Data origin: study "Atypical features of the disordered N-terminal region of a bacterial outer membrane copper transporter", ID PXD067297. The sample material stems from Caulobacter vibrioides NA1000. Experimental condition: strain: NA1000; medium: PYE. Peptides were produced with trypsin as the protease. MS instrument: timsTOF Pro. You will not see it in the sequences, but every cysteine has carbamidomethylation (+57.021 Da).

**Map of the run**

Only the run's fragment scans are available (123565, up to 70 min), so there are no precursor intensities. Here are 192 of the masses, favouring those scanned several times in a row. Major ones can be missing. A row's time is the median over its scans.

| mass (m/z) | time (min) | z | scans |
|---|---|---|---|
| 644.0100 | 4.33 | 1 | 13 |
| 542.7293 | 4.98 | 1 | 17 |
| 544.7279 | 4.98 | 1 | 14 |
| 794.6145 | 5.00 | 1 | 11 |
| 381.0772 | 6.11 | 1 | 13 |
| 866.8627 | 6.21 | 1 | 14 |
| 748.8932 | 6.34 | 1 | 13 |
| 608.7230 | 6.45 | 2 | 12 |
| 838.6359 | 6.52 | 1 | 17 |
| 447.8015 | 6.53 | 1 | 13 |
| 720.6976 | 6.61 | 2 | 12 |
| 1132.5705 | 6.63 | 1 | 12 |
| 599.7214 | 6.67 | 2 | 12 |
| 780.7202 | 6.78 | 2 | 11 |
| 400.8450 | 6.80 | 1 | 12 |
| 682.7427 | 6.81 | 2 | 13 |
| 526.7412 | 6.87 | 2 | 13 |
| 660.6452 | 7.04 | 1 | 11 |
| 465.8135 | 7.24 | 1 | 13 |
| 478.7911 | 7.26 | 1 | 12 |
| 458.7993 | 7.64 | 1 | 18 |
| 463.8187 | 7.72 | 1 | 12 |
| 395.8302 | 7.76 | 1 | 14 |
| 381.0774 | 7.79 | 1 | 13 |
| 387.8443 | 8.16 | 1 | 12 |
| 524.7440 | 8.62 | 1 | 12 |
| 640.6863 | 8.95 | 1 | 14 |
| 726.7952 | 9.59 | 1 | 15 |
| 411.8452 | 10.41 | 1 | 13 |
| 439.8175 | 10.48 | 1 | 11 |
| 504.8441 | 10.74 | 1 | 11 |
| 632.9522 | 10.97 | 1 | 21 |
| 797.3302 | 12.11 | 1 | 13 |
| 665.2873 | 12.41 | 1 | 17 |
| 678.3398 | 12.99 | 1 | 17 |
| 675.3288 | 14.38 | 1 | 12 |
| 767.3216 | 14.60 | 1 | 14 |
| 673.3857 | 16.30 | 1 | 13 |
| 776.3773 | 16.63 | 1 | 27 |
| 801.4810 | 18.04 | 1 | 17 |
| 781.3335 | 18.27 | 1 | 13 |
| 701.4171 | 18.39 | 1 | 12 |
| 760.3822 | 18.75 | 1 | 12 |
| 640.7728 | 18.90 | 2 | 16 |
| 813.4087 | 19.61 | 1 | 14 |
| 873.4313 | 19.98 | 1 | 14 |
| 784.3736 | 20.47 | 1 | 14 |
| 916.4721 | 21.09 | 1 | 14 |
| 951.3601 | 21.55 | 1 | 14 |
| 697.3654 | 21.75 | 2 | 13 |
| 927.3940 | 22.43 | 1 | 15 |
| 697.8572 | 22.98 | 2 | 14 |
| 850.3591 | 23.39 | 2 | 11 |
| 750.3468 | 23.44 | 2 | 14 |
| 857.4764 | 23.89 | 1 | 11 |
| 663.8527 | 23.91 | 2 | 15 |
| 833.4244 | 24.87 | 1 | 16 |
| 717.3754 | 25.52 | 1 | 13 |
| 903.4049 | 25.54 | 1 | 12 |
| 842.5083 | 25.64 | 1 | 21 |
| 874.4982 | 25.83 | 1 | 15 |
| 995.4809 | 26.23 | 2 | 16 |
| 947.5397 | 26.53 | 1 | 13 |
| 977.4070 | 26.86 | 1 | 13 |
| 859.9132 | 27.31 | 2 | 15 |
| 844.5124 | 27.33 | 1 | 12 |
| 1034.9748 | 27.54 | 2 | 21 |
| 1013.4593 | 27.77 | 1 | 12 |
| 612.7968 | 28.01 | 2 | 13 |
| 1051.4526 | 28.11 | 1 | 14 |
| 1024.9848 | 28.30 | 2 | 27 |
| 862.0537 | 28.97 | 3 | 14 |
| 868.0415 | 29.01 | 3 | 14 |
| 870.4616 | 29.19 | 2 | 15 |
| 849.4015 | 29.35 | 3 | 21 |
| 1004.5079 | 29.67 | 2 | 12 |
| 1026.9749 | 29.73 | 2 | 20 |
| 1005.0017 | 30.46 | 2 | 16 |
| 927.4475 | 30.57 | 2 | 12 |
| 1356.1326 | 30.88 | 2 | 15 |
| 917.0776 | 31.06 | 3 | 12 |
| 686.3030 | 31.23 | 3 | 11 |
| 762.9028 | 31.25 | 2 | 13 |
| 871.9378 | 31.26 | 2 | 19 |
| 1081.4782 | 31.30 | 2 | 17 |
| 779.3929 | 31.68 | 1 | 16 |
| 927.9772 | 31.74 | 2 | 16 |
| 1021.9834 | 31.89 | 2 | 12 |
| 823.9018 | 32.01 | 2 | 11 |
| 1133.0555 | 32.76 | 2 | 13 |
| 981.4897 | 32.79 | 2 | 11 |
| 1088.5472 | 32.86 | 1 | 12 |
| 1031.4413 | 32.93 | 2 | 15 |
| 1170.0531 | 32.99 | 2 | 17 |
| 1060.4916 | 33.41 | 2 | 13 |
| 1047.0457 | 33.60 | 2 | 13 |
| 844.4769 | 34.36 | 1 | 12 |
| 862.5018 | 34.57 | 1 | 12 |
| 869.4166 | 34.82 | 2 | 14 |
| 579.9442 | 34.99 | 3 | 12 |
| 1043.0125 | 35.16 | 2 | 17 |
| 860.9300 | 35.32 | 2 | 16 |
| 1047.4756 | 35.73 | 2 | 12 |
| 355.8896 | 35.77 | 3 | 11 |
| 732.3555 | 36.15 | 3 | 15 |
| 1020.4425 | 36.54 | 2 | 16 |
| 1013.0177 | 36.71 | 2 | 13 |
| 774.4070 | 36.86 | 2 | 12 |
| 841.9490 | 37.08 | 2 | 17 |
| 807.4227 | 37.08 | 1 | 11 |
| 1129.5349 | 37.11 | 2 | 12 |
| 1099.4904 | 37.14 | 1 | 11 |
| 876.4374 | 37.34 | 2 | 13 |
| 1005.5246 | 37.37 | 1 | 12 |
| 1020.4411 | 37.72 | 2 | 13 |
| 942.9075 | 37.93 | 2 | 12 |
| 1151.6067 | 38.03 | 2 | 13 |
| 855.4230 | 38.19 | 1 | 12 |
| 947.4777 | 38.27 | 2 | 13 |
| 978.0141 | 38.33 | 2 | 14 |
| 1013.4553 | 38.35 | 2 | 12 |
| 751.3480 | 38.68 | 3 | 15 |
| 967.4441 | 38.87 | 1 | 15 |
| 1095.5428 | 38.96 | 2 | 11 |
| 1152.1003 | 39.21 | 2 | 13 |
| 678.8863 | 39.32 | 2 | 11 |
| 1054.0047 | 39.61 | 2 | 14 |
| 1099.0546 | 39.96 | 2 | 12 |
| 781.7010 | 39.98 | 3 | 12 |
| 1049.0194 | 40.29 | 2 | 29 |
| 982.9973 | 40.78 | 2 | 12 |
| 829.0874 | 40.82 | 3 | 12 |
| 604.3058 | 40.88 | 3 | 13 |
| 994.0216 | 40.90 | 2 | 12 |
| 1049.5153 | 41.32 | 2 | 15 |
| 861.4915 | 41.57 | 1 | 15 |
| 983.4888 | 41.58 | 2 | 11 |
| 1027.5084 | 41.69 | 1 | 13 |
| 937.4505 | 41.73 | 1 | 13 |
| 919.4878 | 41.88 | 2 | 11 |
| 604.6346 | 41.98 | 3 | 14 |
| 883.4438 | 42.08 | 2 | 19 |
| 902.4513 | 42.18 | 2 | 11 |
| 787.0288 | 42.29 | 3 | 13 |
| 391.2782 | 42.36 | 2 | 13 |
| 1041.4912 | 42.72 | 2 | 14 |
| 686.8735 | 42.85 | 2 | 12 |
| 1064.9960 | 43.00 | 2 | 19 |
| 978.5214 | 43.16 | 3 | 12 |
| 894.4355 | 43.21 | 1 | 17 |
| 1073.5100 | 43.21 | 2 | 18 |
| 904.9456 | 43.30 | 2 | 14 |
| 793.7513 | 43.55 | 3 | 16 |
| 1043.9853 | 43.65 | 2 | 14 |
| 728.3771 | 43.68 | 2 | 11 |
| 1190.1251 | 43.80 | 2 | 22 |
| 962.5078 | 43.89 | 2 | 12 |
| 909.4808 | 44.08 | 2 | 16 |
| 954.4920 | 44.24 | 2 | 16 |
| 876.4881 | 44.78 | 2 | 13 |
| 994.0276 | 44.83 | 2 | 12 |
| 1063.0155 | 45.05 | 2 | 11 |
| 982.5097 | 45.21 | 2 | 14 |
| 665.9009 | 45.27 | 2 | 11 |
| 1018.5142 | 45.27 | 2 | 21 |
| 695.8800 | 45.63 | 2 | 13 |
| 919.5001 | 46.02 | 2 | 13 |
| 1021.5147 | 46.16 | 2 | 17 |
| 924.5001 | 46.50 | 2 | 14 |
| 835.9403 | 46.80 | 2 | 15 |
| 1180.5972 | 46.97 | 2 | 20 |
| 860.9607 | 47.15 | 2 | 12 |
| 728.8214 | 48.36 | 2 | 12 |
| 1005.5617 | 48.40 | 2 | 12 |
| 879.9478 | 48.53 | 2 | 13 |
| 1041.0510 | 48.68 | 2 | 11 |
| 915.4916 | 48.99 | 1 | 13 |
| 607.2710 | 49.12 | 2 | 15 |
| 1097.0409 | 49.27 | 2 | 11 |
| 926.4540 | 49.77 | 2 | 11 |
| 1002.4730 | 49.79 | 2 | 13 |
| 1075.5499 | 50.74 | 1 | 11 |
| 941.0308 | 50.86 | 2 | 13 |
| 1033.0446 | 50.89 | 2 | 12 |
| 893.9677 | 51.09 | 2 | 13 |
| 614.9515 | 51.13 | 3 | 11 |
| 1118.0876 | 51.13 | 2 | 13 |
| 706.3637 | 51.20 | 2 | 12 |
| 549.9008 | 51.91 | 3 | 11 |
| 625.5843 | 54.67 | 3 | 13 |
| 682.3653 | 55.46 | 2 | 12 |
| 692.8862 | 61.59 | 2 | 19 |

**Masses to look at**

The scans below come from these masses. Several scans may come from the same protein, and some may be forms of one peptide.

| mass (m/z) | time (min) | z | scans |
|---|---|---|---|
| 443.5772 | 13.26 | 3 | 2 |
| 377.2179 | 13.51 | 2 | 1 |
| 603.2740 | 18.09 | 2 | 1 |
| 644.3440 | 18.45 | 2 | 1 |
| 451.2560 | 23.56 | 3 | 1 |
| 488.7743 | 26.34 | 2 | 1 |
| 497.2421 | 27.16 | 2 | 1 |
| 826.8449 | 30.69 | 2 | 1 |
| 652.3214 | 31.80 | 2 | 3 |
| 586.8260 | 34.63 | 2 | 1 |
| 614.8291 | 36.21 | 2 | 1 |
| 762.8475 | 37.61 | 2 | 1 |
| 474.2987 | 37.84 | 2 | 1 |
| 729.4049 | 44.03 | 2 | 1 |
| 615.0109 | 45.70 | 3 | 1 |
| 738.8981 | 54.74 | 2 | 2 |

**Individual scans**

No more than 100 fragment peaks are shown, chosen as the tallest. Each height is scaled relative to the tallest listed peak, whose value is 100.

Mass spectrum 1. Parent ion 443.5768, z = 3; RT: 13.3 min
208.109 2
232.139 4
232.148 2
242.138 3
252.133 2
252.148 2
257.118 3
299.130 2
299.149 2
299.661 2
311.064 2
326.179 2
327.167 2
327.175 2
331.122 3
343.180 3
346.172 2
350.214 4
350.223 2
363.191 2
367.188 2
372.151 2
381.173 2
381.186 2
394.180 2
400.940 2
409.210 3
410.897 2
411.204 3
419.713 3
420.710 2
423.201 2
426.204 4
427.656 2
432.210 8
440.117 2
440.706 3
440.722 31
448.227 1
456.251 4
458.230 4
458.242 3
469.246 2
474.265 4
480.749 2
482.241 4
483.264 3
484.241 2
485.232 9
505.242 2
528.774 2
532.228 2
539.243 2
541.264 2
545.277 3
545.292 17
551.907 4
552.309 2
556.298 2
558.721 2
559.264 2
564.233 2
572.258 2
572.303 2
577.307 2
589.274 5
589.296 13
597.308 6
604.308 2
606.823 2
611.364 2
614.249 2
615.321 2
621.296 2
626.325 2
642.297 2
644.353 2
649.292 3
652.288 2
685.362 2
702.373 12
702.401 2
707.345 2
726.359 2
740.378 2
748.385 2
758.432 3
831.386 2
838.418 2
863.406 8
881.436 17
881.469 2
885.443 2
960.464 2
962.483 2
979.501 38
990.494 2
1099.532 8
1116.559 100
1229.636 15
Candidates, best first: {"VIHVHERPEGR": "99%"}
Assignments: y9 = 1116.559 | y8 = 979.501 | y7^2 = 440.722 | y10 = 1229.636 | y9-NH3 = 1099.532 | y7-NH3 = 863.406 | y7-NH3^2 = 432.210 | y5-NH3 = 597.308 | y2 = 232.139 | b3 = 350.214 | y4 = 458.242 | y6-H2O^2 = 363.191 | y6-NH3 = 726.359 | y10^2 = 615.321 | y8-NH3 = 962.483 | y10-NH3^2 = 606.823

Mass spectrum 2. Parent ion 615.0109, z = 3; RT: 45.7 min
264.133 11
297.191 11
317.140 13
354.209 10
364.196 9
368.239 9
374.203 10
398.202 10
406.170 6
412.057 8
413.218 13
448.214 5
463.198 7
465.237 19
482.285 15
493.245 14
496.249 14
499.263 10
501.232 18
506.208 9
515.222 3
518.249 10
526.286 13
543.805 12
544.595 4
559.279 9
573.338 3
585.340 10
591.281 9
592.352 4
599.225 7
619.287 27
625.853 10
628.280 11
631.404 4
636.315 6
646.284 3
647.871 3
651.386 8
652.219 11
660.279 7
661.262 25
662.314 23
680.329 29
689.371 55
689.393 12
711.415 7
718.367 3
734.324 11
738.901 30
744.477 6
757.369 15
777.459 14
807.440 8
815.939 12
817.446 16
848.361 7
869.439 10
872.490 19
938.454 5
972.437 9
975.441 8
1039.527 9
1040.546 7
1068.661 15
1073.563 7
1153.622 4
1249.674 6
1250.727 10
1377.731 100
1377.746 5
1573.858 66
Candidates, best first: {"VLGPVGAPIGLHLIKDDE": "99%"}
Assignments: y13 = 1377.731 | y15 = 1573.858 | y13^2 = 689.371 | y14^2 = 738.901 | y5 = 619.287 | y17^2 = 872.490 | y16^2 = 815.939 | y7 = 869.439 | y9 = 1039.527 | y4 = 506.208 | y16-NH3^2 = 807.440 | y11 = 1249.674

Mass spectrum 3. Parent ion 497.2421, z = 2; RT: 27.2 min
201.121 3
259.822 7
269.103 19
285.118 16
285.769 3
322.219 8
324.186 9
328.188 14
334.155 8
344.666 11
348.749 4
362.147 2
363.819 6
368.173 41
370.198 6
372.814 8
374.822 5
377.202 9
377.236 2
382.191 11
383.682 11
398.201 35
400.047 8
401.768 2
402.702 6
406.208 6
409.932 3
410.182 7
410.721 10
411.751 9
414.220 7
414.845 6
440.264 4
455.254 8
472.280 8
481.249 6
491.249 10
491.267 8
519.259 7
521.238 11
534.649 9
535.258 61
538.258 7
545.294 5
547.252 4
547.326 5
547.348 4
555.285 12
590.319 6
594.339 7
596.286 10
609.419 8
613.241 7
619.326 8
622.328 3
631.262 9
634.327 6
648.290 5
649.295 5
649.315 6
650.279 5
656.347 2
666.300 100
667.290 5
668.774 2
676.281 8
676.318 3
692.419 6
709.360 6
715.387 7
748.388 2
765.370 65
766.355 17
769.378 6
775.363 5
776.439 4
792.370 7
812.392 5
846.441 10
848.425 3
Candidates, best first: {"DLVMHLHE": "99%"}
Assignments: y5 = 666.300 | y6 = 765.370 | y4 = 535.258 | internal VMH = 368.173 | y3 = 398.201 | y2 = 285.118 | b3 = 328.188 | internal MHL = 382.191 | b7 = 846.441 | b5 = 596.286 | b6 = 709.360 | y5-H2O = 648.290 | a2 = 201.121

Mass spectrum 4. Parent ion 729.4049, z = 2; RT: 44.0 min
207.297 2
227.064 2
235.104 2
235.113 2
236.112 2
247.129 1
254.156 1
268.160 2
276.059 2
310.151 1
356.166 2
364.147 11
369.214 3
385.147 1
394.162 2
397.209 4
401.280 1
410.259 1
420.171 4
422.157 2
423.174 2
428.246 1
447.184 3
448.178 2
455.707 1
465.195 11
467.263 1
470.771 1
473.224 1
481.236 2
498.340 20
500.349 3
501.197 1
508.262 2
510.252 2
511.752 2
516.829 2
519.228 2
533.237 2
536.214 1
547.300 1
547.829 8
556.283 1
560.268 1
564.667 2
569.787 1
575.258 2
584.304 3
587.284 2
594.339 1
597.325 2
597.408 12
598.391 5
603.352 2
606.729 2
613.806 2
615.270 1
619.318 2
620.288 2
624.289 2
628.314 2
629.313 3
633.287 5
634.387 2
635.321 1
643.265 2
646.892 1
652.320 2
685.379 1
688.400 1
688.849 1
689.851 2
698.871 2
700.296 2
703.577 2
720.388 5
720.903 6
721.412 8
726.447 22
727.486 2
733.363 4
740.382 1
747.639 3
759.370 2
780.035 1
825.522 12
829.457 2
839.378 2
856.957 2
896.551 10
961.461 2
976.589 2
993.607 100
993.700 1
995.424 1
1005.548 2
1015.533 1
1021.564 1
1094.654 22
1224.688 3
Candidates, best first: {"AYETPAVEVPLIR": "99%"}
Assignments: y9 = 993.607 | y6 = 726.447 | y10 = 1094.654 | y4 = 498.340 | y5 = 597.408 | y7 = 825.522 | b4 = 465.195 | b3 = 364.147 | y8 = 896.551 | y10^2 = 547.829 | p-H2O^2 = 720.388 | b6 = 633.287 | internal PAVE = 397.209 | b4-H2O = 447.184 | internal TPAV = 369.214 | y9-NH3 = 976.589 | y11-H2O^2 = 603.352 | internal YET = 394.162 | b2 = 235.104 | y3 = 401.280 | y12-NH3^2 = 685.379 | b6-H2O = 615.270

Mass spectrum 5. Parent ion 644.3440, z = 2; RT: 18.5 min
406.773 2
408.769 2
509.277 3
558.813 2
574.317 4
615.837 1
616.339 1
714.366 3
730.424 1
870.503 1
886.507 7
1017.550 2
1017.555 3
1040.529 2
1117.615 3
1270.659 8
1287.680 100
Candidates, best first: {"GNVMGVRPGTATK": "99%"}
Assignments: p = 1287.680 | y9 = 886.507 | y6 = 574.317 | b7 = 714.366 | y10^2 = 509.277 | y10 = 1017.550 | b11 = 1040.529 | y11^2 = 558.813 | y12^2+i = 616.339 | y7 = 730.424 | y12^2 = 615.837

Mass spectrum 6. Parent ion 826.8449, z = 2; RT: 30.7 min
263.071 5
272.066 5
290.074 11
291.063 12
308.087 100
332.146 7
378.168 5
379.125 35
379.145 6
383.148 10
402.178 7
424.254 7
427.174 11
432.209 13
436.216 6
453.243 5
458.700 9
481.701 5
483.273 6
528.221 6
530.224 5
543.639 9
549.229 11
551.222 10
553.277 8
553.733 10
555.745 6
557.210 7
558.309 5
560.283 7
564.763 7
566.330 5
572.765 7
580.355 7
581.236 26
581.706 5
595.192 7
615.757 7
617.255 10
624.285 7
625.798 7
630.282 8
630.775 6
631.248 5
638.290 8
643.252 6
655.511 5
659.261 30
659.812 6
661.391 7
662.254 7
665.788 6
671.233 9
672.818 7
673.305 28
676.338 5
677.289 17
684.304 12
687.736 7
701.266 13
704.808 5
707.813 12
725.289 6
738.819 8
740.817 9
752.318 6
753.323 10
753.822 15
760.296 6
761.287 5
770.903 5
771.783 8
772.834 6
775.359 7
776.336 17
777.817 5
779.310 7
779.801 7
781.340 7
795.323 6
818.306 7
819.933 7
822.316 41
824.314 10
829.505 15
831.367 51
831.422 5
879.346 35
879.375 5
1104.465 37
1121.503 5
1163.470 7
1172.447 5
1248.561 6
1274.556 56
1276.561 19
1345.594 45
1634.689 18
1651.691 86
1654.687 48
Candidates, best first: {"MNHFEYGPQGLACE": "99%"}
Assignments: y2 = 308.087 | b11 = 1274.556 | y8 = 831.367 | b12 = 1345.594 | b6 = 822.316 | b9 = 1104.465 | b7 = 879.346 | y3 = 379.125 | b5 = 659.261 | b12^2 = 673.305 | b10^2 = 581.236 | y6 = 677.289 | b13^2+i = 753.822 | y5 = 549.229 | b3 = 383.148 | b13^2 = 753.323 | internal GLAC = 402.178 | y13-H2O^2 = 752.318 | internal NHFE = 528.221 | b4 = 530.224

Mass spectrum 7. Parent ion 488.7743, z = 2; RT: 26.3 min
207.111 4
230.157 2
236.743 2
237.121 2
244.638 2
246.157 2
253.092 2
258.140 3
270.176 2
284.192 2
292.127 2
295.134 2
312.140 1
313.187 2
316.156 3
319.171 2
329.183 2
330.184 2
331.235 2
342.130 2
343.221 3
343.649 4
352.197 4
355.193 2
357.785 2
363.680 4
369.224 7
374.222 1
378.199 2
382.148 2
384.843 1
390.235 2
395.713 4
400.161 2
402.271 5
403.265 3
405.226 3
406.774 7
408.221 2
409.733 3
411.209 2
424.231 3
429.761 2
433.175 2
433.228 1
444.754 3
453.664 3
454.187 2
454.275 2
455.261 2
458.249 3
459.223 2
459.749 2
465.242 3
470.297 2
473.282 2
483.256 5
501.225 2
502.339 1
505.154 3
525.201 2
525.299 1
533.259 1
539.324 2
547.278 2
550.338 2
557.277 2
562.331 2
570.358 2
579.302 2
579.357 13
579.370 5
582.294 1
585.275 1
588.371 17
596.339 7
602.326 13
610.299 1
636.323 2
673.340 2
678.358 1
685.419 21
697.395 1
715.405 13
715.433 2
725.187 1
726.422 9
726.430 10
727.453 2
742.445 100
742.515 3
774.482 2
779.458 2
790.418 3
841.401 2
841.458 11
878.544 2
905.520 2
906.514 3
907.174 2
Candidates, best first: {"AYGPSVAALK": "99%"}
Assignments: y8 = 742.445 | y7 = 685.419 | y6 = 588.371 | y4 = 402.271 | a2 = 207.111 | y7^2 = 343.221 | b6-H2O = 557.277 | b3 = 292.127 | y3 = 331.235 | y9 = 905.520 | internal SVAA = 329.183 | y6-H2O = 570.358

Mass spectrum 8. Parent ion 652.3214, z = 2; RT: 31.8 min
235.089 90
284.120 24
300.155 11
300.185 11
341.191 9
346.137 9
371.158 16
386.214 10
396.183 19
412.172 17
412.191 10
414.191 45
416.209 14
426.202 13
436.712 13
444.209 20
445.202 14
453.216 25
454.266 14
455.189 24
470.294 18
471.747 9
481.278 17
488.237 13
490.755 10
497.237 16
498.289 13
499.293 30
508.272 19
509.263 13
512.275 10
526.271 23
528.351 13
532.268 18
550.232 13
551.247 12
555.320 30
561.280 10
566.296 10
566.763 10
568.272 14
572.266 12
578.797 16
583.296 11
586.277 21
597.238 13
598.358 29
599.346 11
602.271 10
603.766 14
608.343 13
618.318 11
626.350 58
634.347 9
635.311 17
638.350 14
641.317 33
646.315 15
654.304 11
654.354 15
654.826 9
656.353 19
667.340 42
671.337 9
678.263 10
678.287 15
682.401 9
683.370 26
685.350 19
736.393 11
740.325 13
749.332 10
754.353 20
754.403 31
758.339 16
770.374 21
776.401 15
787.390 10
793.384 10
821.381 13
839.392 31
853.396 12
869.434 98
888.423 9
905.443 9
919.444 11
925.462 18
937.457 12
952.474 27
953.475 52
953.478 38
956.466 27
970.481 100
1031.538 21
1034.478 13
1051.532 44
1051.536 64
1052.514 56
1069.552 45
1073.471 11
Candidates, best first: {"VLGDLGAGADTVSE": "99%"}
Assignments: b11 = 970.481 | b10 = 869.434 | y2 = 235.089 | b12-H2O = 1051.536 | b7 = 626.350 | b12 = 1069.552 | b9 = 754.403 | b6 = 555.320 | a7 = 598.358 | b11-H2O = 952.474 | b8 = 683.370 | a5 = 470.294 | y7 = 678.287 | b7-H2O = 608.343 | b5 = 498.289 | y11 = 1034.478 | y5 = 550.232 | b9-H2O = 736.393 | y12-H2O = 1073.471 | y10 = 919.444 | y8 = 749.332

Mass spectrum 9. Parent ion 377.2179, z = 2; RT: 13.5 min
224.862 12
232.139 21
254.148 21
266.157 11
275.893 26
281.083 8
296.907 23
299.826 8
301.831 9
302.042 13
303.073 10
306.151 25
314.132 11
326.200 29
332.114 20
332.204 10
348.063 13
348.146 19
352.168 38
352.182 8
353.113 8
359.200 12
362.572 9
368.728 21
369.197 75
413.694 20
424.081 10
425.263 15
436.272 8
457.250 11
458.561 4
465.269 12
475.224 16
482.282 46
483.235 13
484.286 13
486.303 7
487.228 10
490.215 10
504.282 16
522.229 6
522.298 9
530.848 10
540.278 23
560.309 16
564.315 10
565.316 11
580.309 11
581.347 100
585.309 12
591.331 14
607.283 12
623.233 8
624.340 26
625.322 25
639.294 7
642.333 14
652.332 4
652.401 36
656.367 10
Candidates, best first: {"TAVLHGR": "90%"}
Assignments: y5 = 581.347 | y3 = 369.197 | y4 = 482.282 | y3-NH3 = 352.168 | y2 = 232.139 | b3-H2O = 254.148 | y5-NH3 = 564.315 | b5 = 522.298

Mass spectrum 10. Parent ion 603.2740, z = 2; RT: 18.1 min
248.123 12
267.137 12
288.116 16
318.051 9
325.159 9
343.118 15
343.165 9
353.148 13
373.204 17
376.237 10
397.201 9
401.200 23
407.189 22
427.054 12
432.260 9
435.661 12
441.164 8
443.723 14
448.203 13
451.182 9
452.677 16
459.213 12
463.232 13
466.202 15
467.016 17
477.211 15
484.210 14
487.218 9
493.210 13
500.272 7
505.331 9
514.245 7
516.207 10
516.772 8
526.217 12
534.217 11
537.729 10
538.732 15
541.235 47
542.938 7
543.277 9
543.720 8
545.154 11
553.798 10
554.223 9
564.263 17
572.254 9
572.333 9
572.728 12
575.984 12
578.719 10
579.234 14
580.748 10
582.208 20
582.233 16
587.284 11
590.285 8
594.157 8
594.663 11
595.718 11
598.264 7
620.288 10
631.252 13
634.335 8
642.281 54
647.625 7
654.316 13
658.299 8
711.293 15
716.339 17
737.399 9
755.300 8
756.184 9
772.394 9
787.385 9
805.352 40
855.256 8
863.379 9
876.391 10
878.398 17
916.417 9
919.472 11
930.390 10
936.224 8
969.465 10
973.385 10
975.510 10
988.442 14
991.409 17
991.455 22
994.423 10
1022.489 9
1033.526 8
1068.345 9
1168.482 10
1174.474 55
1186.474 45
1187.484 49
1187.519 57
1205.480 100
Candidates, best first: {"LTDAYTGGHAAE": "99%"}
Assignments: y7 = 642.281 | y6 = 541.235 | y8 = 805.352 | b4 = 401.200 | b5 = 564.263 | a4 = 373.204 | y10 = 991.409 | y5-H2O = 466.202 | y5 = 484.210 | y10-H2O = 973.385 | y11-H2O^2 = 537.729 | y9 = 876.391 | b9 = 916.417

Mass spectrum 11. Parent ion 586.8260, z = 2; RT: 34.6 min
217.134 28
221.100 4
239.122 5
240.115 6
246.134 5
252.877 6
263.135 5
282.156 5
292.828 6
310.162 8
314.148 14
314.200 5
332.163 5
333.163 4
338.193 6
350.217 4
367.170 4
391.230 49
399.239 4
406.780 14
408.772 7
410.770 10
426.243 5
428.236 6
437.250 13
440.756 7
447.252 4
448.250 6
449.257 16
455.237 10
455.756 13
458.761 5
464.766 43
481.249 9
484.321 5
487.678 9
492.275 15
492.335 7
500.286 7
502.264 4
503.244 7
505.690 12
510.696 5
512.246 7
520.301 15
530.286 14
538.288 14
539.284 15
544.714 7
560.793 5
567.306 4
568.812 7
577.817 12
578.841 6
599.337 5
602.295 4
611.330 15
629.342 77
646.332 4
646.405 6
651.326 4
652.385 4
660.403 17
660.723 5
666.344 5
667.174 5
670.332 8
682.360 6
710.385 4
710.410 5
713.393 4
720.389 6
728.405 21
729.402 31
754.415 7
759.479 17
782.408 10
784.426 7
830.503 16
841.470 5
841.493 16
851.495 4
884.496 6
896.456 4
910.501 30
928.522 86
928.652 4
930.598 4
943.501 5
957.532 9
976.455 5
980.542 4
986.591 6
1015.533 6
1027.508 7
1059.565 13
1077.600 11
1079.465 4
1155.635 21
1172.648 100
Candidates, best first: {"LMSLVHTPFK": "99%"}
Assignments: p = 1172.648 | y8 = 928.522 | y5 = 629.342 | y3 = 391.230 | y8^2 = 464.766 | a2 = 217.134 | y6 = 728.405 | y7 = 841.493 | y4 = 492.275 | y5-H2O = 611.330 | y9^2 = 530.286 | b3-H2O = 314.148 | y8-H2O^2 = 455.756 | internal SLVH = 437.250 | y9 = 1059.565 | p-H2O^2 = 577.817 | b3 = 332.163 | internal LVH = 350.217

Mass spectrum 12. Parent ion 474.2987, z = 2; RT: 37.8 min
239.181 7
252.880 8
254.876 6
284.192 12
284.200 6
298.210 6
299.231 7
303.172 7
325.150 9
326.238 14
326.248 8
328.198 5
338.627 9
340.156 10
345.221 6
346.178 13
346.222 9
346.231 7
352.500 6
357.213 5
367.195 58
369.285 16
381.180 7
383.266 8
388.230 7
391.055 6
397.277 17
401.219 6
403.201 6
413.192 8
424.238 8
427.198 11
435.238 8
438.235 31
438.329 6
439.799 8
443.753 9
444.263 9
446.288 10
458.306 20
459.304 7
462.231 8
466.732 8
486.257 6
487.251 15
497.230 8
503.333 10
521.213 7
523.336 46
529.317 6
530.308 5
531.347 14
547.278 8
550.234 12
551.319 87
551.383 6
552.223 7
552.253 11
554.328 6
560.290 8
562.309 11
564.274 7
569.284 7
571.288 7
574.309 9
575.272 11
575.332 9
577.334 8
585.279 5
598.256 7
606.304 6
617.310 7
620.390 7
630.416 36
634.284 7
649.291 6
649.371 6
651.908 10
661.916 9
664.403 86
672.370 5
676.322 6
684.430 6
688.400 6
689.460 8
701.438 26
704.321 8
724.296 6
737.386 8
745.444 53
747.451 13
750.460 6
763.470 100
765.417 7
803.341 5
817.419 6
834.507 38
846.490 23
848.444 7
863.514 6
Candidates, best first: {"LAVLLAYGK": "99%"}
Assignments: y7 = 763.470 | y5 = 551.319 | y6 = 664.403 | y3 = 367.195 | y8 = 834.507 | y4 = 438.235 | b4 = 397.277 | a4 = 369.285 | internal LLA = 298.210 | b3 = 284.200

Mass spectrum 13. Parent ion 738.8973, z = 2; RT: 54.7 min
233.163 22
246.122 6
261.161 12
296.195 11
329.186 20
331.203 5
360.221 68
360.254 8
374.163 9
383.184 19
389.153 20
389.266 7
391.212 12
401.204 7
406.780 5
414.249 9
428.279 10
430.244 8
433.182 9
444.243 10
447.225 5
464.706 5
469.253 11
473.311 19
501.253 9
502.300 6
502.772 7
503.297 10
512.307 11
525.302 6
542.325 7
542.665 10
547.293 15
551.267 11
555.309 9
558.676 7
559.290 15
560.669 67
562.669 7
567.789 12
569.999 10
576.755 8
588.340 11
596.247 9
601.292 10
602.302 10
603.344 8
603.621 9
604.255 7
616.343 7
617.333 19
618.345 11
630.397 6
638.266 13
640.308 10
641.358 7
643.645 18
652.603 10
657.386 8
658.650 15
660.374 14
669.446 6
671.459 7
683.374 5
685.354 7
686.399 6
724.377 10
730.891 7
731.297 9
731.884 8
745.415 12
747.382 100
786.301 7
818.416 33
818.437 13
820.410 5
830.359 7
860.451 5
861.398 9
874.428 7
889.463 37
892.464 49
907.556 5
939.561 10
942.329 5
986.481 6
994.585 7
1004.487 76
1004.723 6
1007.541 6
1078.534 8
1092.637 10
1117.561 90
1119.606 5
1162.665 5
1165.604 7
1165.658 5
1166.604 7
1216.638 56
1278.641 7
Candidates, best first: {"FLVIDAAMNDLVR": "99%"}
Assignments: y6 = 747.382 | y10 = 1117.561 | y9 = 1004.487 | y11 = 1216.638 | y8 = 889.463 | y7 = 818.416 | a2 = 233.163 | internal DAAM = 389.153 | b4 = 473.311 | y10^2 = 559.290 | b2 = 261.161 | b5 = 588.340 | y7-NH3^2 = 401.204 | y5 = 616.343 | y4 = 502.300 | y9-H2O = 986.481

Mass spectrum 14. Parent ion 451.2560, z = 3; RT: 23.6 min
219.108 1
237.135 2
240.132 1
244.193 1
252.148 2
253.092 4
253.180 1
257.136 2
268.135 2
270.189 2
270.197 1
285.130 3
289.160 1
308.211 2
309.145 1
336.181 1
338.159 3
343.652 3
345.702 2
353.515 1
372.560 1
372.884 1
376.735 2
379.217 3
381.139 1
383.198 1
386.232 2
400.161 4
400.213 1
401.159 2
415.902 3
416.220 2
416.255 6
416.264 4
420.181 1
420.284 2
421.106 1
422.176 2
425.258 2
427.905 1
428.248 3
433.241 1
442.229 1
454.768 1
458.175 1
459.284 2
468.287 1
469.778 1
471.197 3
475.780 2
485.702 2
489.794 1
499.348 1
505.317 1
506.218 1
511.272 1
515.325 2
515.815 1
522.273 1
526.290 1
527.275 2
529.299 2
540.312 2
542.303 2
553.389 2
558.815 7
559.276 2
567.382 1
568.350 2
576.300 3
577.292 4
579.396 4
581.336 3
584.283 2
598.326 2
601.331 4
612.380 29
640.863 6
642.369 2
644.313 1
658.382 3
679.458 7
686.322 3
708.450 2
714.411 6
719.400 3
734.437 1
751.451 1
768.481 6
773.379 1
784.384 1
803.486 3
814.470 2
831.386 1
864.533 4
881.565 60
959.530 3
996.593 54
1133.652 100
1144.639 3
Candidates, best first: {"AFHDIRPVIQR": "99%"}
Assignments: y9 = 1133.652 | y7 = 881.565 | y8 = 996.593 | y5 = 612.380 | y9-NH3^2 = 558.815 | y10^2 = 640.863 | y6 = 768.481 | internal HD = 253.092 | internal FHD = 400.161 | y7-NH3 = 864.533 | y3 = 416.264 | b4 = 471.197 | b3-H2O = 338.159 | y4 = 515.325 | b5 = 584.283 | y6-NH3 = 751.451 | internal HDIR = 522.273 | y8-H2O^2 = 489.794

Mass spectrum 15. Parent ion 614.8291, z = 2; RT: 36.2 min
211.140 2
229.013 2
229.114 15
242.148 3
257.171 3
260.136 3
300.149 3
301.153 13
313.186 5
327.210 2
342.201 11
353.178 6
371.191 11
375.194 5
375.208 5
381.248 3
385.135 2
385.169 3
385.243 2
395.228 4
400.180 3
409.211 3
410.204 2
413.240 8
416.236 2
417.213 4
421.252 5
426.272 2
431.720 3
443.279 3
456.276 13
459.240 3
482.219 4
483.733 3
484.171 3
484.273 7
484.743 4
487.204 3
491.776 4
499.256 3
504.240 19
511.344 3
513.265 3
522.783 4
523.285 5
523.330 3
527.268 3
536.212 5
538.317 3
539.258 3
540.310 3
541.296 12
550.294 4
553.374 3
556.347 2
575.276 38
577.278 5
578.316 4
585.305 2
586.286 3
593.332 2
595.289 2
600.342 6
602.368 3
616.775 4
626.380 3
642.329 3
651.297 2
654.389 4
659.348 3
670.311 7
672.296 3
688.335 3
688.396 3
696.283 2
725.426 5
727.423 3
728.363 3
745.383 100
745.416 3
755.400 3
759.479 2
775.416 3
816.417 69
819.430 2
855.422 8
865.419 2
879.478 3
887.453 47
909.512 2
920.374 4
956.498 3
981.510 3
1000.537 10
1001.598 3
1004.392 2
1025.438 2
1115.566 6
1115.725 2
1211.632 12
Candidates, best first: {"LDIAAGLAEAER": "99%"}
Assignments: y7 = 745.383 | y8 = 816.417 | y9 = 887.453 | y5 = 575.276 | y4 = 504.240 | b2 = 229.114 | b6 = 541.296 | b3 = 342.201 | internal DIAA = 371.191 | y10 = 1000.537 | b4 = 413.240 | b5 = 484.273 | y11 = 1115.566 | internal IAAG = 313.186 | b6-H2O = 523.285 | b8 = 725.426 | y3 = 375.194 | b7 = 654.389 | b4-H2O = 395.228 | internal AGL = 242.148 | y7-NH3 = 728.363 | a4 = 385.243

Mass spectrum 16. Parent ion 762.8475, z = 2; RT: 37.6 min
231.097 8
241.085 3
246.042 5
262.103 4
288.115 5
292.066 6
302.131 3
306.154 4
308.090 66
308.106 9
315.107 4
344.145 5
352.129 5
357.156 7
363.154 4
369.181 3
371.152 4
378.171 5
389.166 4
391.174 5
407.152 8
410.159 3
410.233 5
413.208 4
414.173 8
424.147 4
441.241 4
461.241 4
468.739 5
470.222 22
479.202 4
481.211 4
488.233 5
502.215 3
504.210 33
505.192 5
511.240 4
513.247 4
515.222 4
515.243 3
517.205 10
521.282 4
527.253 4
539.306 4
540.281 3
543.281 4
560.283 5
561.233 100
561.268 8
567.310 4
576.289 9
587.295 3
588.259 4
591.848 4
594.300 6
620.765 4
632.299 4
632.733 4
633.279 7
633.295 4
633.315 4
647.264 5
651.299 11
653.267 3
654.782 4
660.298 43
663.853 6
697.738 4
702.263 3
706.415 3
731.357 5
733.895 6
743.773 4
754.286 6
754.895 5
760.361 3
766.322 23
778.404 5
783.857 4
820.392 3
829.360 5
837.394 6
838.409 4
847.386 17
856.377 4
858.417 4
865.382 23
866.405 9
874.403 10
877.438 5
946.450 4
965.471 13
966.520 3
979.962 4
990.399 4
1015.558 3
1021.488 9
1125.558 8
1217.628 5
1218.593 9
Candidates, best first: {"TGETVYDVVGPVCE": "99%"}
Assignments: y5 = 561.233 | y2 = 308.090 | y6 = 660.298 | y4 = 504.210 | b8 = 865.382 | b7 = 766.322 | b5-H2O = 470.222 | b8-H2O = 847.386 | b6 = 651.299 | y8 = 874.403 | b10 = 1021.488 | internal ET = 231.097 | y3 = 407.152 | internal PVC = 357.156 | a8 = 837.394 | b12 = 1217.628 | b5 = 488.233 | b3 = 288.115 | b6-H2O = 633.295 | y8-H2O = 856.377 | b4 = 389.166 | b4-H2O = 371.152 | b9-H2O = 946.450

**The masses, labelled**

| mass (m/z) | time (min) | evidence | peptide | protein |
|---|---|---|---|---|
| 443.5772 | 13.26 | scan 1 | VIHVHERPEGR | lysA |
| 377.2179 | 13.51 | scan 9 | TAVLHGR | glutathione-specific gamma-glutamylcyclotransferase (A0A0H3CAC2) |
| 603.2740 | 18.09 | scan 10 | LTDAYTGGHAAE | Patatin family phospholipase domain protein (A0A0H3CCM4) |
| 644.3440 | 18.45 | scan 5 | GNVMGVRPGTATK | Aminoacyl-histidine dipeptidase (A0A0H3CE08) |
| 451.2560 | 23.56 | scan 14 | AFHDIRPVIQR | lysA |
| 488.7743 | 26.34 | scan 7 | AYGPSVAALK | gdhZ |
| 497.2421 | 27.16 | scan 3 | DLVMHLHE | glutathione-specific gamma-glutamylcyclotransferase (A0A0H3CAC2) |
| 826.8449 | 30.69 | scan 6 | MNHFEYGPQGLACE | lysA |
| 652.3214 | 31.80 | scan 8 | VLGDLGAGADTVSE | lysA |
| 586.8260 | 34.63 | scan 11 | LMSLVHTPFK | AcrR-family transcriptional regulator (A0A0H3C6V4) |
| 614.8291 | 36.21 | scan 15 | LDIAAGLAEAER | Acetyltransferase, GNAT family (A0A0H3C7Z7) |
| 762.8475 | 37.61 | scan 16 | TGETVYDVVGPVCE | lysA |
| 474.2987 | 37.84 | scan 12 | LAVLLAYGK | gdhZ |
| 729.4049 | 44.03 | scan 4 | AYETPAVEVPLIR | gdhZ |
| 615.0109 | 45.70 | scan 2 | VLGPVGAPIGLHLIKDDE | Acetyltransferase, GNAT family (A0A0H3C7Z7) |
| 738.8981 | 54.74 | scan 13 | FLVIDAAMNDLVR | lysA |

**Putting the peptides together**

- Scans 1, 6, 8, 13, 14 and 16: 6 peptides of Diaminopimelate decarboxylase (lysA, A0A0H3C9G7). These scans cover residues 1-14, 73-86, 293-303, 305-317 and 323-347 of its 421 residues.
- Scans 2 and 15: 2 peptides of Acetyltransferase, GNAT family (CCNA_00859, A0A0H3C7Z7). These scans cover residues 117-128 and 187-204 of its 295 residues.
- Scans 3 and 9: 2 peptides of glutathione-specific gamma-glutamylcyclotransferase (CCNA_02303, A0A0H3CAC2). These scans cover residues 30-36 and 153-160 of its 181 residues.
- Scans 4, 7 and 12: 3 peptides of NAD-specific glutamate dehydrogenase GdhZ (gdhZ, A0A0H3C571). These scans cover residues 318-330, 1265-1273 and 1418-1427 of its 1607 residues.